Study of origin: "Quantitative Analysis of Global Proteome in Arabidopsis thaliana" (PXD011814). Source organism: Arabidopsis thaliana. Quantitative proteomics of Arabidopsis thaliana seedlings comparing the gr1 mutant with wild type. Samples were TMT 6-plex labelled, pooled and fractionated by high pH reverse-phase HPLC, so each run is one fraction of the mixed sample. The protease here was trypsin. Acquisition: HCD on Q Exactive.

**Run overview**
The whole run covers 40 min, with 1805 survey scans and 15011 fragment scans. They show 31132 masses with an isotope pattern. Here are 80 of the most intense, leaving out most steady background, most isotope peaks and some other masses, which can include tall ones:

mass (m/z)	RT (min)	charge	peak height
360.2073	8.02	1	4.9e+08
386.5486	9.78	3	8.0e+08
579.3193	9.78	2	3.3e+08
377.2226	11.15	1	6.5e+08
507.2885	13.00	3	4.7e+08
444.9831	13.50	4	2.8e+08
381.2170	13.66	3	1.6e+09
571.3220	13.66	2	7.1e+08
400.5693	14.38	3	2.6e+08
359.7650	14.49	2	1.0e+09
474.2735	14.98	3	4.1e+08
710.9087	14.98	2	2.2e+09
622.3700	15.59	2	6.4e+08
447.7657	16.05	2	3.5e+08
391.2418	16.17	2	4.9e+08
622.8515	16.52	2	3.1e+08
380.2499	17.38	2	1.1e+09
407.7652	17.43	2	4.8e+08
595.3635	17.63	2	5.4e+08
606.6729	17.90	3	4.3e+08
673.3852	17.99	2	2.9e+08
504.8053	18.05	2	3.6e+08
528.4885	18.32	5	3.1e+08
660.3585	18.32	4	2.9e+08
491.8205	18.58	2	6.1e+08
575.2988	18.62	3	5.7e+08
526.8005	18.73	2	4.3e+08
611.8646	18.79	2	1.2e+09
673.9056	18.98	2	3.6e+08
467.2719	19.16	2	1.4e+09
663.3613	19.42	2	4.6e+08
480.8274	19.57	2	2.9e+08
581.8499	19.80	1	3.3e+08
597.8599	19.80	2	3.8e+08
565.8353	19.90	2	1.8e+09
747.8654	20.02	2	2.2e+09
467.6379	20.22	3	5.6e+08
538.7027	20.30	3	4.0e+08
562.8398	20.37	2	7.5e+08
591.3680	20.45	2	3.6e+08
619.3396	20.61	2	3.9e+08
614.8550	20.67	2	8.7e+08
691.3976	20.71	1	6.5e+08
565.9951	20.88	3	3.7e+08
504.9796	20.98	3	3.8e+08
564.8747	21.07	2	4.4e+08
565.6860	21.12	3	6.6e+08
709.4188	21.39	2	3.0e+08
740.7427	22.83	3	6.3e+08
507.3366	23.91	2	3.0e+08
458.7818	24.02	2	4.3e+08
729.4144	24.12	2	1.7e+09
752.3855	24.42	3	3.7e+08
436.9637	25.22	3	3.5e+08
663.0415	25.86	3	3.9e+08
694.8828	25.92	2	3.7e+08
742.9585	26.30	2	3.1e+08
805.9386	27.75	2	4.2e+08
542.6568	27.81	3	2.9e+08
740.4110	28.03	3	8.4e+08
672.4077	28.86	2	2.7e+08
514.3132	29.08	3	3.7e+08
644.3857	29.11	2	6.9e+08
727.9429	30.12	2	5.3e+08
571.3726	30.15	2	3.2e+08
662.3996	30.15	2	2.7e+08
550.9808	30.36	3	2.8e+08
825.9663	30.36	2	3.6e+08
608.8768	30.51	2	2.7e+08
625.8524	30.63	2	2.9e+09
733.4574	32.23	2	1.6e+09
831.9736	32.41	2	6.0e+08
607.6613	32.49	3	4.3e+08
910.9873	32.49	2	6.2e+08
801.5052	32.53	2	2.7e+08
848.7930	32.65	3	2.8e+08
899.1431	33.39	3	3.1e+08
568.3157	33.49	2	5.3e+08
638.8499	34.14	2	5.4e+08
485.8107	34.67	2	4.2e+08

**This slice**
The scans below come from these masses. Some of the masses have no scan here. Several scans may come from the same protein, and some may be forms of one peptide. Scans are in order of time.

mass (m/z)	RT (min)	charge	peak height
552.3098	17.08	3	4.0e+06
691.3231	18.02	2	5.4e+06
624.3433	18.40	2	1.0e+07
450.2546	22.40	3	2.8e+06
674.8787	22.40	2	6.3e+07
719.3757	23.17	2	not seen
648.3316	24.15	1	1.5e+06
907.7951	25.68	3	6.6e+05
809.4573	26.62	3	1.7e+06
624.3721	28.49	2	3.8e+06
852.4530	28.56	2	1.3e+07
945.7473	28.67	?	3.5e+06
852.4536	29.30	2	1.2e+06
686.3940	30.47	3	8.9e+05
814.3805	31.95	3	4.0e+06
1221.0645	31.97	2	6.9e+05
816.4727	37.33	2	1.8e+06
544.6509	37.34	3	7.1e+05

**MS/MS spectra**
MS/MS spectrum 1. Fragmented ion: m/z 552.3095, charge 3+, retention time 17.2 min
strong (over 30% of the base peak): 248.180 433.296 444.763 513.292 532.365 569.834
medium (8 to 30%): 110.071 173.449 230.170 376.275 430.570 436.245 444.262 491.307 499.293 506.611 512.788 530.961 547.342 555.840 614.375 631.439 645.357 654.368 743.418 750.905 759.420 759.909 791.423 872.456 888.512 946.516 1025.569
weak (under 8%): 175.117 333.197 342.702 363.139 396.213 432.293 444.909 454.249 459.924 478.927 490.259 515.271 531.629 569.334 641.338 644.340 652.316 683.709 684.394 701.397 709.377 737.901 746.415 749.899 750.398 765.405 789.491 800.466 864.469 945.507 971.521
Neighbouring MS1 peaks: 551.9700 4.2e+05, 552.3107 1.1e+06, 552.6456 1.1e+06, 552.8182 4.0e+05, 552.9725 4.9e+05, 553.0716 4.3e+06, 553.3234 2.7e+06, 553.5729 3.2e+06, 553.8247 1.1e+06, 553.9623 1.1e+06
Suggested sequence: [+229.1629]-EGDLVEVHNGK[+229.1629]
Certainty: 99%
Also possible: none close
From: Chloroplast processing peptidase (PLSP1, Q8H0W1)
Annotation: 110.071 [imm H], 230.170 [intact tag], 342.702 [y(4) 2+], 376.275 [y(1)], 433.296 [y(2)], 547.342 [y(3)], 644.340 [b(4)], 684.394 [y(4)], 743.418 [b(5)], 872.456 [b(6)], 971.521 [b(7)]

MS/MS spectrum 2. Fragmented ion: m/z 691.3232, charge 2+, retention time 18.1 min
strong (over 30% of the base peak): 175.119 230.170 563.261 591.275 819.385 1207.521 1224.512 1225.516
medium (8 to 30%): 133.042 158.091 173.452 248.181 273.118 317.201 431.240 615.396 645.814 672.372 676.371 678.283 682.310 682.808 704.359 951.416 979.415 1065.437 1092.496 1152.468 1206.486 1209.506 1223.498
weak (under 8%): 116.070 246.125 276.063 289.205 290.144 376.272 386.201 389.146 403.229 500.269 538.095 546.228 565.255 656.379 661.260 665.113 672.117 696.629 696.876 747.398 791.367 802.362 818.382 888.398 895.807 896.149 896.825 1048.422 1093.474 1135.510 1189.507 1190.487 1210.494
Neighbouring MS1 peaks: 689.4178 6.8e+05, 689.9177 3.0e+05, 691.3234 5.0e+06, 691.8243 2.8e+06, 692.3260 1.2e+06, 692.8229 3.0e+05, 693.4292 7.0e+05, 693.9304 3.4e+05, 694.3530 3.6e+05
Suggested sequence: [+229.1629]-SNC[+57.0215]IDC[+57.0215]LDR
Certainty: 99%
Also possible: none close
From: Phosphoinositide phosphatase SAC7 (SAC7, Q9C5G5) (or a close relative)
Annotation: 133.042 [imm C(cam)], 158.091 [y(1)-NH3], 175.119 [y(1)], 230.170 [intact tag], 273.118 [y(2)-NH3], 276.063 [internal-DC[+57.0215]], 289.205 [a(1)], 290.144 [y(2)], 317.201 [b(1)], 386.201 [y(3)-NH3], 389.146 [internal-C[+57.0215]ID], 403.229 [y(3)], 431.240 [b(2)], 546.228 [y(4)-NH3], 563.261 [y(4)], 591.275 [b(3)], 661.260 [y(5)-NH3], 678.283 [y(5)], 682.310 [precursor-H2O 2+], 682.808 [precursor-NH3 2+], 704.359 [b(4)], 791.367 [y(6)], 802.362 [b(5)-NH3], 819.385 [b(5)], 951.416 [a(6)], 979.415 [b(6)], 1048.422 [y(8)-NH3], 1065.437 [y(8)], 1092.496 [b(7)], 1189.507 [b(8)-H2O], 1190.487 [b(8)-NH3], 1207.521 [b(8)]

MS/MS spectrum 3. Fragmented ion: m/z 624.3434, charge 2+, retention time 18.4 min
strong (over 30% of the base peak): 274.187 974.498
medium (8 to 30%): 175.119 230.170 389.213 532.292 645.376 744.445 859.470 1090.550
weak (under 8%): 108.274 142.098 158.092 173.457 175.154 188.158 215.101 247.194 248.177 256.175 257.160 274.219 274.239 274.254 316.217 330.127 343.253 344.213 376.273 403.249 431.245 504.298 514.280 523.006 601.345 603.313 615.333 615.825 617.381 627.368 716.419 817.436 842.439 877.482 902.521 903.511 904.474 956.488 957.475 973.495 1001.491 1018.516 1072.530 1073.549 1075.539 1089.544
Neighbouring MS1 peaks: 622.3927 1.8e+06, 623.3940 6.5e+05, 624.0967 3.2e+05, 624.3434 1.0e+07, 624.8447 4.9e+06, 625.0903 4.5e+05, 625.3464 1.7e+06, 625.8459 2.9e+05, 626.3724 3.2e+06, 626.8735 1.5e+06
Suggested sequence: [+229.1629]-NSTLVDDVR
Certainty: 99%
Also possible: none close
From: Serine/threonine-protein kinase STN8, chloroplastic (STN8, Q9LZV4)
Annotation: 158.092 [y(1)-NH3], 175.119 [y(1)], 215.101 [internal-VD], 230.170 [intact tag], 256.175 [y(2)-H2O], 257.160 [y(2)-NH3], 274.187 [y(2)], 316.217 [a(1)], 330.127 [internal-VDD], 344.213 [b(1)], 389.213 [y(3)], 403.249 [a(2)], 431.245 [b(2)], 504.298 [a(3)], 514.280 [b(3)-H2O], 532.292 [b(3)], 603.313 [y(5)], 615.333 [precursor-H2O 2+], 615.825 [precursor-NH3 2+], 617.381 [a(4)], 627.368 [b(4)-H2O], 645.376 [b(4)], 744.445 [b(5)], 817.436 [y(7)], 842.439 [b(6)-NH3], 859.470 [b(6)], 904.474 [y(8)], 956.488 [b(7)-H2O], 957.475 [b(7)-NH3], 974.498 [b(7)]

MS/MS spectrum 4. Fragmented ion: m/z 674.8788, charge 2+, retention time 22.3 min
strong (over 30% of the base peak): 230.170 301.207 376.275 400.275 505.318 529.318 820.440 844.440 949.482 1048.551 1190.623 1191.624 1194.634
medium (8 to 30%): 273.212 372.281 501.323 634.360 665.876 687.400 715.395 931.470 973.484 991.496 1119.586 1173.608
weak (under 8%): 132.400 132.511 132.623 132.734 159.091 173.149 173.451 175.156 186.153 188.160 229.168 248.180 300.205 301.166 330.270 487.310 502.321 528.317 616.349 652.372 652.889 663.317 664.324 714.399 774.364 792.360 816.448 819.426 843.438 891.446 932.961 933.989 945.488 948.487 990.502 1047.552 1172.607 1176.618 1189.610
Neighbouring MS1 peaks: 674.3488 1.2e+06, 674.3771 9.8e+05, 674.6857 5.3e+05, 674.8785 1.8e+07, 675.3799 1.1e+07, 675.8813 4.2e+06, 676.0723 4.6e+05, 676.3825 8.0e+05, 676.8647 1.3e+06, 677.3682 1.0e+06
Suggested sequence: [+229.1629]-AVEWEEK[+229.1629]
Certainty: 99%
Also possible: none close
From: Cytochrome c-1 (CYTC-1, O23138)
Annotation: 159.091 [imm W], 230.170 [intact tag], 273.212 [a(1)], 301.207 [b(1)], 372.281 [a(2)], 376.275 [y(1)], 400.275 [b(2)], 487.310 [y(2)-H2O], 501.323 [a(3)], 505.318 [y(2)], 529.318 [b(3)], 616.349 [y(3)-H2O], 634.360 [y(3)], 665.876 [precursor-H2O 2+], 687.400 [a(4)], 715.395 [b(4)], 816.448 [a(5)], 820.440 [y(4)], 844.440 [b(5)], 931.470 [y(5)-H2O], 945.488 [a(6)], 949.482 [y(5)], 973.484 [b(6)], 1048.551 [y(6)]

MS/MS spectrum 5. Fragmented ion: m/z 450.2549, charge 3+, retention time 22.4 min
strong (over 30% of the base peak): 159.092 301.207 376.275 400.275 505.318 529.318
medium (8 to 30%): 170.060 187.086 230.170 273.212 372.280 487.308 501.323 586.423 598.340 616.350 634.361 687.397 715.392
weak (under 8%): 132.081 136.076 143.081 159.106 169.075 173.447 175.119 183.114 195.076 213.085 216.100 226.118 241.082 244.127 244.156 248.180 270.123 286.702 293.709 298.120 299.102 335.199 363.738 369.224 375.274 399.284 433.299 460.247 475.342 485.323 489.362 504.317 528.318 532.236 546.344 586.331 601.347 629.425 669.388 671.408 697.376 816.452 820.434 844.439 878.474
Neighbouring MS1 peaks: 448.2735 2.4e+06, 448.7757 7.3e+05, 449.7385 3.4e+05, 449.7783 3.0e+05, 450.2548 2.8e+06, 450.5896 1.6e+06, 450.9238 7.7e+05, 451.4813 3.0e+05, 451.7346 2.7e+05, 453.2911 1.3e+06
Same neutral mass as scan 4, in a different charge state and at about the same time. The peaks in common include scan 4's b(2), b(3), b(4), b(5), y(1), y(2), y(3) and y(4).
Suggested sequence: [+229.1629]-AVEWEEK[+229.1629]
Certainty: 99%
Also possible: none close
From: Cytochrome c-1 (CYTC-1, O23138)
Annotation: 159.092 [imm W], 230.170 [intact tag], 244.156 [y(2)-H2O 2+], 273.212 [a(1)], 301.207 [b(1)], 372.280 [a(2)], 376.275 [y(1)], 400.275 [b(2)], 487.308 [y(2)-H2O], 501.323 [a(3)], 505.318 [y(2)], 529.318 [b(3)], 616.350 [y(3)-H2O], 634.361 [y(3)], 687.397 [a(4)], 715.392 [b(4)], 820.434 [y(4)], 844.439 [b(5)]

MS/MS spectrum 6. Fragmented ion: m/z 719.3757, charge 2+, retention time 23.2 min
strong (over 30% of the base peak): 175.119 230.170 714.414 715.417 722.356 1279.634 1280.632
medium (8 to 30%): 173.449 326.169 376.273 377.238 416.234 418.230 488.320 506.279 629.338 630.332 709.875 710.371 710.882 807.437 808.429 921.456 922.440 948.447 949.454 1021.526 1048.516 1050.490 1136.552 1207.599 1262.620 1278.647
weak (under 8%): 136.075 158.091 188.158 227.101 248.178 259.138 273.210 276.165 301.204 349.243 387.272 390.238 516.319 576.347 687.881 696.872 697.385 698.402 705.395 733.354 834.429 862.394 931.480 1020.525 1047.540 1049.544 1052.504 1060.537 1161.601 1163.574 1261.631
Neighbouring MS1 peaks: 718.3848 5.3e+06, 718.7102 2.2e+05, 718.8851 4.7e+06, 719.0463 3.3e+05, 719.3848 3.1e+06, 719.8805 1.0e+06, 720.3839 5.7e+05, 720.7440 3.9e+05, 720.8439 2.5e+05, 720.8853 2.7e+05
Suggested sequence: [+229.1629]-GMWEEAEK[+229.1629]
Certainty: 90%
Also possible: none close
From: ER membrane protein complex subunit 2 (AT9943_LOCUS10125, A0A7G2EFN1)
Annotation: 230.170 [intact tag], 376.273 [y(1)], 390.238 [a(2)], 418.230 [b(2)], 576.347 [y(3)], 705.395 [y(4)], 710.371 [precursor-H2O 2+], 733.354 [b(4)], 834.429 [y(5)], 862.394 [b(5)], 1020.525 [y(6)]

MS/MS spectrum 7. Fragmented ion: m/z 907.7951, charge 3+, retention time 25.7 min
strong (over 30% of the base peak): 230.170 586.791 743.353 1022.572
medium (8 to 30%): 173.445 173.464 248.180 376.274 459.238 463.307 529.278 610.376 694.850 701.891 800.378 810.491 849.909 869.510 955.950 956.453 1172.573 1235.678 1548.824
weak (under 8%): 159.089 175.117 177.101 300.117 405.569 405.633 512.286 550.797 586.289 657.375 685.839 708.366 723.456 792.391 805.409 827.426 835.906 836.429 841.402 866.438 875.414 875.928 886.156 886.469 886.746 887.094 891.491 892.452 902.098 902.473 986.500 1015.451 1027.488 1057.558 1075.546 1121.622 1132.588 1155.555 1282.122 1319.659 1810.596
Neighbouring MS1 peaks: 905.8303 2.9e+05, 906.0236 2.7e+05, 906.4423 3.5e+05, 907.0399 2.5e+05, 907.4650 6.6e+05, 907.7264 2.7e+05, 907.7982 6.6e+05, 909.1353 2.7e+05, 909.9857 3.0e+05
Suggested sequence: [+229.1629]-NDVVREDDPTN[+0.9840]NVPDSIFSK[+229.1629] isolated at M+1
Certainty: 90%
Also possible: none close
From: Phenylalanine--tRNA ligase, chloroplastic/mitochondrial (At3g58140, Q94K73)
Annotation: 230.170 [intact tag], 300.117 [internal-PDS], 376.274 [y(1)], 459.238 [b(2)], 463.307 [y(2)], 529.278 [b(7) 2+], 586.791 [b(8) 2+], 610.376 [y(3)], 657.375 [b(4)], 685.839 [b(10) 2+], 723.456 [y(4)], 743.353 [b(11) 2+], 800.378 [b(12) 2+], 810.491 [y(5)], 841.402 [b(13)-NH3 2+], 849.909 [b(13) 2+], 955.950 [b(15) 2+], 956.453 [b(15) 2+ 13C], 1022.572 [y(7)], 1155.555 [b(8)-NH3], 1172.573 [b(8)], 1235.678 [y(9)], 1548.824 [y(12)]

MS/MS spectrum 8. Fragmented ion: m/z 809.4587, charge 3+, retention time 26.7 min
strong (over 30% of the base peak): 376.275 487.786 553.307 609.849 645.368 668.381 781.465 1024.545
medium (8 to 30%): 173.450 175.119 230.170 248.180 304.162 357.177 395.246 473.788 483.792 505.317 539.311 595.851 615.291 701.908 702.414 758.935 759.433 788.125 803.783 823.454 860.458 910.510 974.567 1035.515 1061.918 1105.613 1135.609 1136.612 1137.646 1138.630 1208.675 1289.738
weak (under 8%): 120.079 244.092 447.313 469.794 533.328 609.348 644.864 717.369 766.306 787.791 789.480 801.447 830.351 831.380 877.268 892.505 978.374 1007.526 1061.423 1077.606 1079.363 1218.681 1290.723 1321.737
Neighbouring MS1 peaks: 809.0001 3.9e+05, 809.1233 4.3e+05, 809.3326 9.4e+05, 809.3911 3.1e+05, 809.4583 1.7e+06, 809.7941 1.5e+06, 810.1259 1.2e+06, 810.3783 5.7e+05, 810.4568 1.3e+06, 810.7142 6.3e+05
Suggested sequence: [+229.1629]-K[+229.1629]SN[+0.9840]GQMLAINEIYEK[+229.1629]
Certainty: 98%
Also possible: none close
From: Large ribosomal subunit protein eL20y (RPL18AB, P51418)
Annotation: 230.170 [intact tag], 244.092 [internal-NE], 357.177 [internal-INE], 376.275 [y(1)], 395.246 [b(3) 2+], 487.786 [b(5) 2+], 505.317 [y(2)], 553.307 [b(6) 2+], 609.849 [b(7) 2+], 645.368 [b(8) 2+], 668.381 [y(3)], 701.908 [b(9) 2+], 702.414 [b(9) 2+ 13C], 758.935 [b(10) 2+], 759.433 [b(10) 2+ 13C], 781.465 [y(4)], 789.480 [b(3)], 803.783 [precursor-NH3 3+], 823.454 [b(11) 2+], 892.505 [y(5)-H2O], 910.510 [y(5)], 974.567 [b(5)], 1007.526 [y(6)-NH3], 1024.545 [y(6)], 1077.606 [a(6)], 1105.613 [b(6)], 1137.646 [y(7)], 1208.675 [y(8)], 1218.681 [b(7)], 1289.738 [b(8)], 1321.737 [y(9)]

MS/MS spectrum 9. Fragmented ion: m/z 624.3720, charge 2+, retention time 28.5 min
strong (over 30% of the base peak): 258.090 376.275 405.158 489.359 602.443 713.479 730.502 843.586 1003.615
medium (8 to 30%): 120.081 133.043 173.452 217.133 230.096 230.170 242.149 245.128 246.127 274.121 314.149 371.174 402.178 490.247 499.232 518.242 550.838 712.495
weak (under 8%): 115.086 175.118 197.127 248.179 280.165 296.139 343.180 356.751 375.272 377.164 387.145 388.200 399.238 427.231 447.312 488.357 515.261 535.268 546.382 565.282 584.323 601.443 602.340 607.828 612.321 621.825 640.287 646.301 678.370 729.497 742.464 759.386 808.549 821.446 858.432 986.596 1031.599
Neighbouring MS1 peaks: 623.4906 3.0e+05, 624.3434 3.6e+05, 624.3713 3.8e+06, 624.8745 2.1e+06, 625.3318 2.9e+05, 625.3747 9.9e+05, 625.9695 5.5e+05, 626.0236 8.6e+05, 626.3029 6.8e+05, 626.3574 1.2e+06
Suggested sequence: FPC[+57.0215]IQIIK[+229.1629]
Certainty: 99%
Also possible: none close
From: Large ribosomal subunit protein eL20y (RPL18AB, P51418) (or a close relative)
Annotation: 120.081 [imm F], 133.043 [imm C(cam)], 217.133 [a(2)], 230.096 [internal-PC[+57.0215]-CO], 230.170 [intact tag], 242.149 [internal-IQ], 245.128 [b(2)], 246.127 [internal-C[+57.0215]I-CO], 258.090 [internal-PC[+57.0215]], 274.121 [internal-C[+57.0215]I], 371.174 [internal-PC[+57.0215]I], 376.275 [y(1)], 377.164 [a(3)], 387.145 [b(3)-H2O], 402.178 [internal-C[+57.0215]IQ], 405.158 [b(3)], 489.359 [y(2)], 490.247 [a(4)], 499.232 [internal-PC[+57.0215]IQ], 515.261 [internal-C[+57.0215]IQI], 518.242 [b(4)], 550.838 [y(7) 2+], 602.443 [y(3)], 646.301 [b(5)], 712.495 [y(4)-H2O], 713.479 [y(4)-NH3], 730.502 [y(4)], 759.386 [b(6)], 843.586 [y(5)], 986.596 [y(6)-NH3], 1003.615 [y(6)]

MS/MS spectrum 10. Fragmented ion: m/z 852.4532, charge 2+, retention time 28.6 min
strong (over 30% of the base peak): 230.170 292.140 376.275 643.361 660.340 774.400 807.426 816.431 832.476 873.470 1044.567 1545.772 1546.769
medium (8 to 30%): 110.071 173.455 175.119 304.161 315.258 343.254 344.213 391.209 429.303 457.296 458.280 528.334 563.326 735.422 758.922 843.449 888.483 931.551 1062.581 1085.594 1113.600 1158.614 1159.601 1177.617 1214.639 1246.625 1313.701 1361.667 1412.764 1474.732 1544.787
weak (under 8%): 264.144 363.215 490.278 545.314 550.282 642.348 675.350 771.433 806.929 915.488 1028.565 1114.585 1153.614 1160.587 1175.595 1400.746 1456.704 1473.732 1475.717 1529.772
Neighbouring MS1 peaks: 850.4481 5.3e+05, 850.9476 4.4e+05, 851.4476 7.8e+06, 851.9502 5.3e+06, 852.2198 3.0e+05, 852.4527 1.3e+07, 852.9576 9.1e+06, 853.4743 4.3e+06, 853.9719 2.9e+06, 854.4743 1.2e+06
Suggested sequence: [+229.1629]-IDSN[+0.9840]GVASALLEER
Certainty: 99%
Also possible: none close
From: Serine/threonine-protein phosphatase (AT9943_LOCUS11533, A0A7G2EP35)
Annotation: 175.119 [y(1)], 230.170 [intact tag], 304.161 [y(2)], 315.258 [a(1)], 343.254 [b(1)], 458.280 [b(2)], 545.314 [b(3)], 642.348 [y(5)-NH3], 660.340 [b(4)], 816.431 [b(6)], 843.449 [precursor-H2O 2+], 888.483 [y(8)], 1044.567 [y(10)], 1158.614 [b(10)], 1159.601 [y(11)], 1246.625 [y(12)], 1361.667 [y(13)], 1400.746 [b(12)]

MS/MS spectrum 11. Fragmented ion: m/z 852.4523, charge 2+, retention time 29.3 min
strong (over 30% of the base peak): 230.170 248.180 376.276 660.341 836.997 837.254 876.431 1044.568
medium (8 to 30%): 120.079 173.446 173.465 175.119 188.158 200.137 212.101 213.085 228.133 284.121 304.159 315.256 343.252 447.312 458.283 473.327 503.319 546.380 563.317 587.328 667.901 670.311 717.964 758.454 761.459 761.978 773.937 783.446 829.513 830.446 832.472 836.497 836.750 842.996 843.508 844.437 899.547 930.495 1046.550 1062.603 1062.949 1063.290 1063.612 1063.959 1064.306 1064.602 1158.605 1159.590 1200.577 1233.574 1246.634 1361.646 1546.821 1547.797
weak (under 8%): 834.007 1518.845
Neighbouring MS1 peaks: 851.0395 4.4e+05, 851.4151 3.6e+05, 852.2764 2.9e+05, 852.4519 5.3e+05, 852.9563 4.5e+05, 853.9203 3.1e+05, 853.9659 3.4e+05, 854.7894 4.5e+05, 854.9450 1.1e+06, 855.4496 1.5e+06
Same precursor as scan 10. Shared peaks include that scan's b(4), b(10), y(1), y(2), y(10), y(11), y(12) and y(13).
Suggested sequence: [+229.1629]-IDSN[+0.9840]GVASALLEER
Certainty: 99%
Also possible: none close
From: Serine/threonine-protein phosphatase (AT9943_LOCUS11533, A0A7G2EP35)
Annotation: 175.119 [y(1)], 228.133 [internal-GVA], 230.170 [intact tag], 304.159 [y(2)], 315.256 [a(1)], 343.252 [b(1)], 458.283 [b(2)], 660.341 [b(4)], 1044.568 [y(10)], 1158.605 [b(10)], 1159.590 [y(11)], 1246.634 [y(12)], 1361.646 [y(13)]

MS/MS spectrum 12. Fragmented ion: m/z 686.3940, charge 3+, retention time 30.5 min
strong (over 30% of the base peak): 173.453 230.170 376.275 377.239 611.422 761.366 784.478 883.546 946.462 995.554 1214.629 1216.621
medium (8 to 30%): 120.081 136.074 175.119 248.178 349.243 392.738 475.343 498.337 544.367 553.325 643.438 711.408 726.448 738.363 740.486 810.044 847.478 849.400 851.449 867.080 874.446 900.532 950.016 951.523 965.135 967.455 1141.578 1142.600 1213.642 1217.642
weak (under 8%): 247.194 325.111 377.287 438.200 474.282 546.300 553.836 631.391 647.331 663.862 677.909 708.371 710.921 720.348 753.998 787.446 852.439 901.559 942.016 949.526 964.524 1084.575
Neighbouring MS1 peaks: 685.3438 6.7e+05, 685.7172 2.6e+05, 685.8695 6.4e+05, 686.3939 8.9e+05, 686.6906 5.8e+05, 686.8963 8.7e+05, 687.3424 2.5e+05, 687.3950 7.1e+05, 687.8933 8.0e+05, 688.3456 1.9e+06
Suggested sequence: none found

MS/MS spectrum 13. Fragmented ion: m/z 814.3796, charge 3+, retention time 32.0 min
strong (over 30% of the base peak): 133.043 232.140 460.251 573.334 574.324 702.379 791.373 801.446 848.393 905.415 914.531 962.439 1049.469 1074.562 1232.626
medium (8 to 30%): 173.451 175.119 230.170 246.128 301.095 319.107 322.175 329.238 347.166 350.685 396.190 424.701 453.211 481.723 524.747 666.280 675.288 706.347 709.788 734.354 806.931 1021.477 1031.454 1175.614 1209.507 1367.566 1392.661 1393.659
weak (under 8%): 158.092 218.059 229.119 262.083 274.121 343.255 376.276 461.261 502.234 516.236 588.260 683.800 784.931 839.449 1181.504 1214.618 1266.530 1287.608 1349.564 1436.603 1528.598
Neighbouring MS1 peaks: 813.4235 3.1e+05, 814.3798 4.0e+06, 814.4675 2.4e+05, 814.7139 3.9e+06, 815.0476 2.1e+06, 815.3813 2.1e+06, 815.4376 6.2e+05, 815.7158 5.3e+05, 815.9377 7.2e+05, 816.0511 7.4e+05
Suggested sequence: [+229.1629]-VMNC[+57.0215]GGGGSC[+57.0215]GTC[+57.0215]IVEILDGR
Certainty: 99%
Also possible: none close
From: 2Fe-2S ferredoxin-like superfamily protein (At4g32590, F4JUE0)
Annotation: 133.043 [imm C(cam)], 158.092 [y(1)-NH3], 175.119 [y(1)], 218.059 [internal-C[+57.0215]G], 229.119 [internal-VE], 230.170 [intact tag], 232.140 [y(2)], 246.128 [internal-C[+57.0215]I-CO], 274.121 [internal-C[+57.0215]I], 301.095 [internal-C[+57.0215]GT-H2O], 319.107 [internal-C[+57.0215]GT], 329.238 [b(1)], 347.166 [y(3)], 460.251 [y(4)], 502.234 [internal-C[+57.0215]IVE], 573.334 [y(5)], 574.324 [b(3)], 702.379 [y(6)], 734.354 [b(4)], 791.373 [b(5)], 801.446 [y(7)], 848.393 [b(6)], 905.415 [b(7)], 914.531 [y(8)], 962.439 [b(8)], 1021.477 [a(9)], 1031.454 [b(9)-H2O], 1049.469 [b(9)], 1074.562 [y(9)], 1175.614 [y(10)], 1181.504 [a(10)], 1209.507 [b(10)], 1214.618 [y(11)-H2O], 1232.626 [y(11)], 1266.530 [b(11)], 1349.564 [b(12)-H2O], 1367.566 [b(12)], 1392.661 [y(12)], 1393.659 [y(12) 13C]

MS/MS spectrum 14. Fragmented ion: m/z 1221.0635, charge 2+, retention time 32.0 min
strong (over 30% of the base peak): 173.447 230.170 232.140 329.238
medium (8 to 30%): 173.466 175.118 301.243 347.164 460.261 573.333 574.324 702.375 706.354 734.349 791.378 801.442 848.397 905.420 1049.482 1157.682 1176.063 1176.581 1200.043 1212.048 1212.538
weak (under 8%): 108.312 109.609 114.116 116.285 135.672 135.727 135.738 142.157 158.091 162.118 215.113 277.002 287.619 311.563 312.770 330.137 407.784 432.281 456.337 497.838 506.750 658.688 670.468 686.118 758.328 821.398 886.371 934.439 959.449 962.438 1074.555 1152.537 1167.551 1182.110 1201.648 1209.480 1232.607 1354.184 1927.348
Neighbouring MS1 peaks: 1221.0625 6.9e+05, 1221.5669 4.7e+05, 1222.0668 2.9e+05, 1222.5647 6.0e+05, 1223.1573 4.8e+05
Same neutral mass as scan 13, at another charge and at about the same time. Shared peaks include scan 13's y(1), y(2), y(3), y(5), y(6), y(7), y(9) and y(11).
Suggested sequence: [+229.1629]-VMNC[+57.0215]GGGGSC[+57.0215]GTC[+57.0215]IVEILDGR
Certainty: 99%
Also possible: none close
From: 2Fe-2S ferredoxin-like superfamily protein (At4g32590, F4JUE0)
Annotation: 158.091 [y(1)-NH3], 175.118 [y(1)], 215.113 [y(2)-NH3], 230.170 [intact tag], 232.140 [y(2)], 301.243 [a(1)], 329.238 [b(1)], 330.137 [y(3)-NH3], 347.164 [y(3)], 432.281 [a(2)], 573.333 [y(5)], 574.324 [b(3)], 702.375 [y(6)], 706.354 [a(4)], 734.349 [b(4)], 791.378 [b(5)], 801.442 [y(7)], 848.397 [b(6)], 905.420 [b(7)], 934.439 [a(8)], 962.438 [b(8)], 1049.482 [b(9)], 1074.555 [y(9)], 1209.480 [b(10)], 1212.048 [precursor-H2O 2+], 1212.538 [precursor-NH3 2+], 1232.607 [y(11)]

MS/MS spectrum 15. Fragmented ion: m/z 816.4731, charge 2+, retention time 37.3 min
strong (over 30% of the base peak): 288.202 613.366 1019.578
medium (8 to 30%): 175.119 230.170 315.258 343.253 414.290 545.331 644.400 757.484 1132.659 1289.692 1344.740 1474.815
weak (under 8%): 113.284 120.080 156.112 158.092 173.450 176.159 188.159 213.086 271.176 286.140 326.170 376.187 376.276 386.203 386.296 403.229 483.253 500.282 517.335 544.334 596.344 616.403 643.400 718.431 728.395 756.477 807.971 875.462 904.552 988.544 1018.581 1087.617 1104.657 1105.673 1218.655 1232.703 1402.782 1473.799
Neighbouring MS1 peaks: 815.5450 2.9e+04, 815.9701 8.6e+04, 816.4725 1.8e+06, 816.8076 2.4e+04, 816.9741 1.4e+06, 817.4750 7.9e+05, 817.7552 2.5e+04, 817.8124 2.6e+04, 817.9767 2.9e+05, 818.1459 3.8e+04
Suggested sequence: [+229.1629]-LAMVLFDIPDIR
Certainty: 99%
Also possible: none close
From: Phenylalanine--tRNA ligase, chloroplastic/mitochondrial (At3g58140, Q94K73)
Annotation: 120.080 [imm F], 158.092 [y(1)-NH3], 175.119 [y(1)], 213.086 [internal-PD], 230.170 [intact tag], 271.176 [y(2)-NH3], 288.202 [y(2)], 315.258 [a(1)], 326.170 [internal-DIP], 343.253 [b(1)], 376.187 [internal-LFD], 386.203 [y(3)-NH3], 386.296 [a(2)], 403.229 [y(3)], 414.290 [b(2)], 483.253 [y(4)-NH3], 500.282 [y(4)], 517.335 [a(3)], 545.331 [b(3)], 596.344 [y(5)-NH3], 613.366 [y(5)], 616.403 [a(4)], 644.400 [b(4)], 728.395 [y(6)], 757.484 [b(5)], 875.462 [y(7)], 904.552 [b(6)], 988.544 [y(8)], 1019.578 [b(7)], 1087.617 [y(9)], 1132.659 [b(8)], 1218.655 [y(10)], 1289.692 [y(11)], 1344.740 [b(10)]

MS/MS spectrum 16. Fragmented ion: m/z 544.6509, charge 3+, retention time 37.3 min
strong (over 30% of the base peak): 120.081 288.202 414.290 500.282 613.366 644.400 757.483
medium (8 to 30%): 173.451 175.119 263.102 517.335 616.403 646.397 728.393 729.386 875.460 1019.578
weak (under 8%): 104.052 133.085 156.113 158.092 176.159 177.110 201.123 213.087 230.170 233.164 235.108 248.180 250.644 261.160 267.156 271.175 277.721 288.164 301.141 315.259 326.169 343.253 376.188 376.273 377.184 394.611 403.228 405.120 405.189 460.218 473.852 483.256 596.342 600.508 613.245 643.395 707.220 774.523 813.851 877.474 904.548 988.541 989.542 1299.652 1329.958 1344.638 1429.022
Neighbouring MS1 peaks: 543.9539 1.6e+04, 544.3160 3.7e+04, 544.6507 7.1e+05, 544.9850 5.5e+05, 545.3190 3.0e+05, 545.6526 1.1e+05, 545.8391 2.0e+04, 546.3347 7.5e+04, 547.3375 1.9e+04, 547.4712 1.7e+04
The same neutral mass as scan 15, in a different charge state and at about the same time. Recurring here: scan 15's y(1), y(2), y(3), y(4), y(5), y(6), y(7) and y(8).
Suggested sequence: [+229.1629]-LAMVLFDIPDIR
Certainty: 99%
Also possible: none close
From: Phenylalanine--tRNA ligase, chloroplastic/mitochondrial (At3g58140, Q94K73)
Annotation: 104.052 [imm M], 120.081 [imm F], 158.092 [y(1)-NH3], 175.119 [y(1)], 213.087 [internal-PD], 230.170 [intact tag], 233.164 [internal-LF-CO], 235.108 [internal-FD-CO], 250.644 [y(4) 2+], 261.160 [internal-LF], 263.102 [internal-FD], 271.175 [y(2)-NH3], 288.202 [y(2)], 315.259 [a(1)], 326.169 [internal-DIP], 343.253 [b(1)], 376.188 [internal-LFD], 403.228 [y(3)], 414.290 [b(2)], 483.256 [y(4)-NH3], 500.282 [y(4)], 517.335 [a(3)], 596.342 [y(5)-NH3], 613.366 [y(5)], 616.403 [a(4)], 644.400 [b(4)], 728.393 [y(6)], 757.483 [b(5)], 875.460 [y(7)], 904.548 [b(6)], 988.541 [y(8)], 989.542 [y(8) 13C], 1019.578 [b(7)]

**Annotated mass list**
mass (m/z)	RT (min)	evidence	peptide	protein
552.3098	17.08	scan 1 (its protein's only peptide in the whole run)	[+229.1629]-EGDLVEVHNGK[+229.1629]	PLSP1 (rests on one peptide)
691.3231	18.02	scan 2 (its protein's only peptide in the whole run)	[+229.1629]-SNC[+57.0215]IDC[+57.0215]LDR	SAC7 (or a close relative) (rests on one peptide)
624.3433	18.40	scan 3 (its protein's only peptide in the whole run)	[+229.1629]-NSTLVDDVR	STN8 (rests on one peptide)
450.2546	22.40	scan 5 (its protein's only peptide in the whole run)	[+229.1629]-AVEWEEK[+229.1629]	CYTC-1 (rests on one peptide)
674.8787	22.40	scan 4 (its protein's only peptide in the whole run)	[+229.1629]-AVEWEEK[+229.1629]	CYTC-1 (rests on one peptide)
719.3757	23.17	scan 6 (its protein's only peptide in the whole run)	[+229.1629]-GMWEEAEK[+229.1629]	ER membrane protein complex subunit 2 (A0A7G2EFN1) (rests on one peptide)
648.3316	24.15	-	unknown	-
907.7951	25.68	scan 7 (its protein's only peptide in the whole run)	[+229.1629]-NDVVREDDPTN[+0.9840]NVPDSIFSK[+229.1629] isolated at M+1	At3g58140 (rests on one peptide)
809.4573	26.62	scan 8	[+229.1629]-K[+229.1629]SN[+0.9840]GQMLAINEIYEK[+229.1629]	RPL18AB
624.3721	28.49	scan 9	FPC[+57.0215]IQIIK[+229.1629]	RPL18AB (or a close relative)
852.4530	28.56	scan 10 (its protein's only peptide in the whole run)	[+229.1629]-IDSN[+0.9840]GVASALLEER	Serine/threonine-protein phosphatase (A0A7G2EP35) (rests on one peptide)
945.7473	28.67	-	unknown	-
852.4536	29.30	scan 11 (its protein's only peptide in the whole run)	[+229.1629]-IDSN[+0.9840]GVASALLEER	Serine/threonine-protein phosphatase (A0A7G2EP35) (rests on one peptide)
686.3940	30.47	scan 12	unknown	-
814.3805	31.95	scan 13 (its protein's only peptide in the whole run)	[+229.1629]-VMNC[+57.0215]GGGGSC[+57.0215]GTC[+57.0215]IVEILDGR	2Fe-2S ferredoxin-like superfamily protein (F4JUE0) (rests on one peptide)
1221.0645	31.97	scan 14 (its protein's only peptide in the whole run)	[+229.1629]-VMNC[+57.0215]GGGGSC[+57.0215]GTC[+57.0215]IVEILDGR	2Fe-2S ferredoxin-like superfamily protein (F4JUE0) (rests on one peptide)
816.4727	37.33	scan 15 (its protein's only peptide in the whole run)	[+229.1629]-LAMVLFDIPDIR	At3g58140 (rests on one peptide)
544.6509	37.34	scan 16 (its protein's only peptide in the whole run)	[+229.1629]-LAMVLFDIPDIR	At3g58140 (rests on one peptide)

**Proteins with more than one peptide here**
- Scans 7, 15 and 16: 2 peptides of Phenylalanine--tRNA ligase, chloroplastic/mitochondrial (At3g58140, Q94K73). These scans cover residues 65-84 and 301-312 of its 429 residues.
- Scans 8 and 9: 2 peptides of Large ribosomal subunit protein eL20y (RPL18AB, P51418). These scans cover residues 55-69 and 120-127 of its 178 residues. 1 of the peptides could also come from a close relative.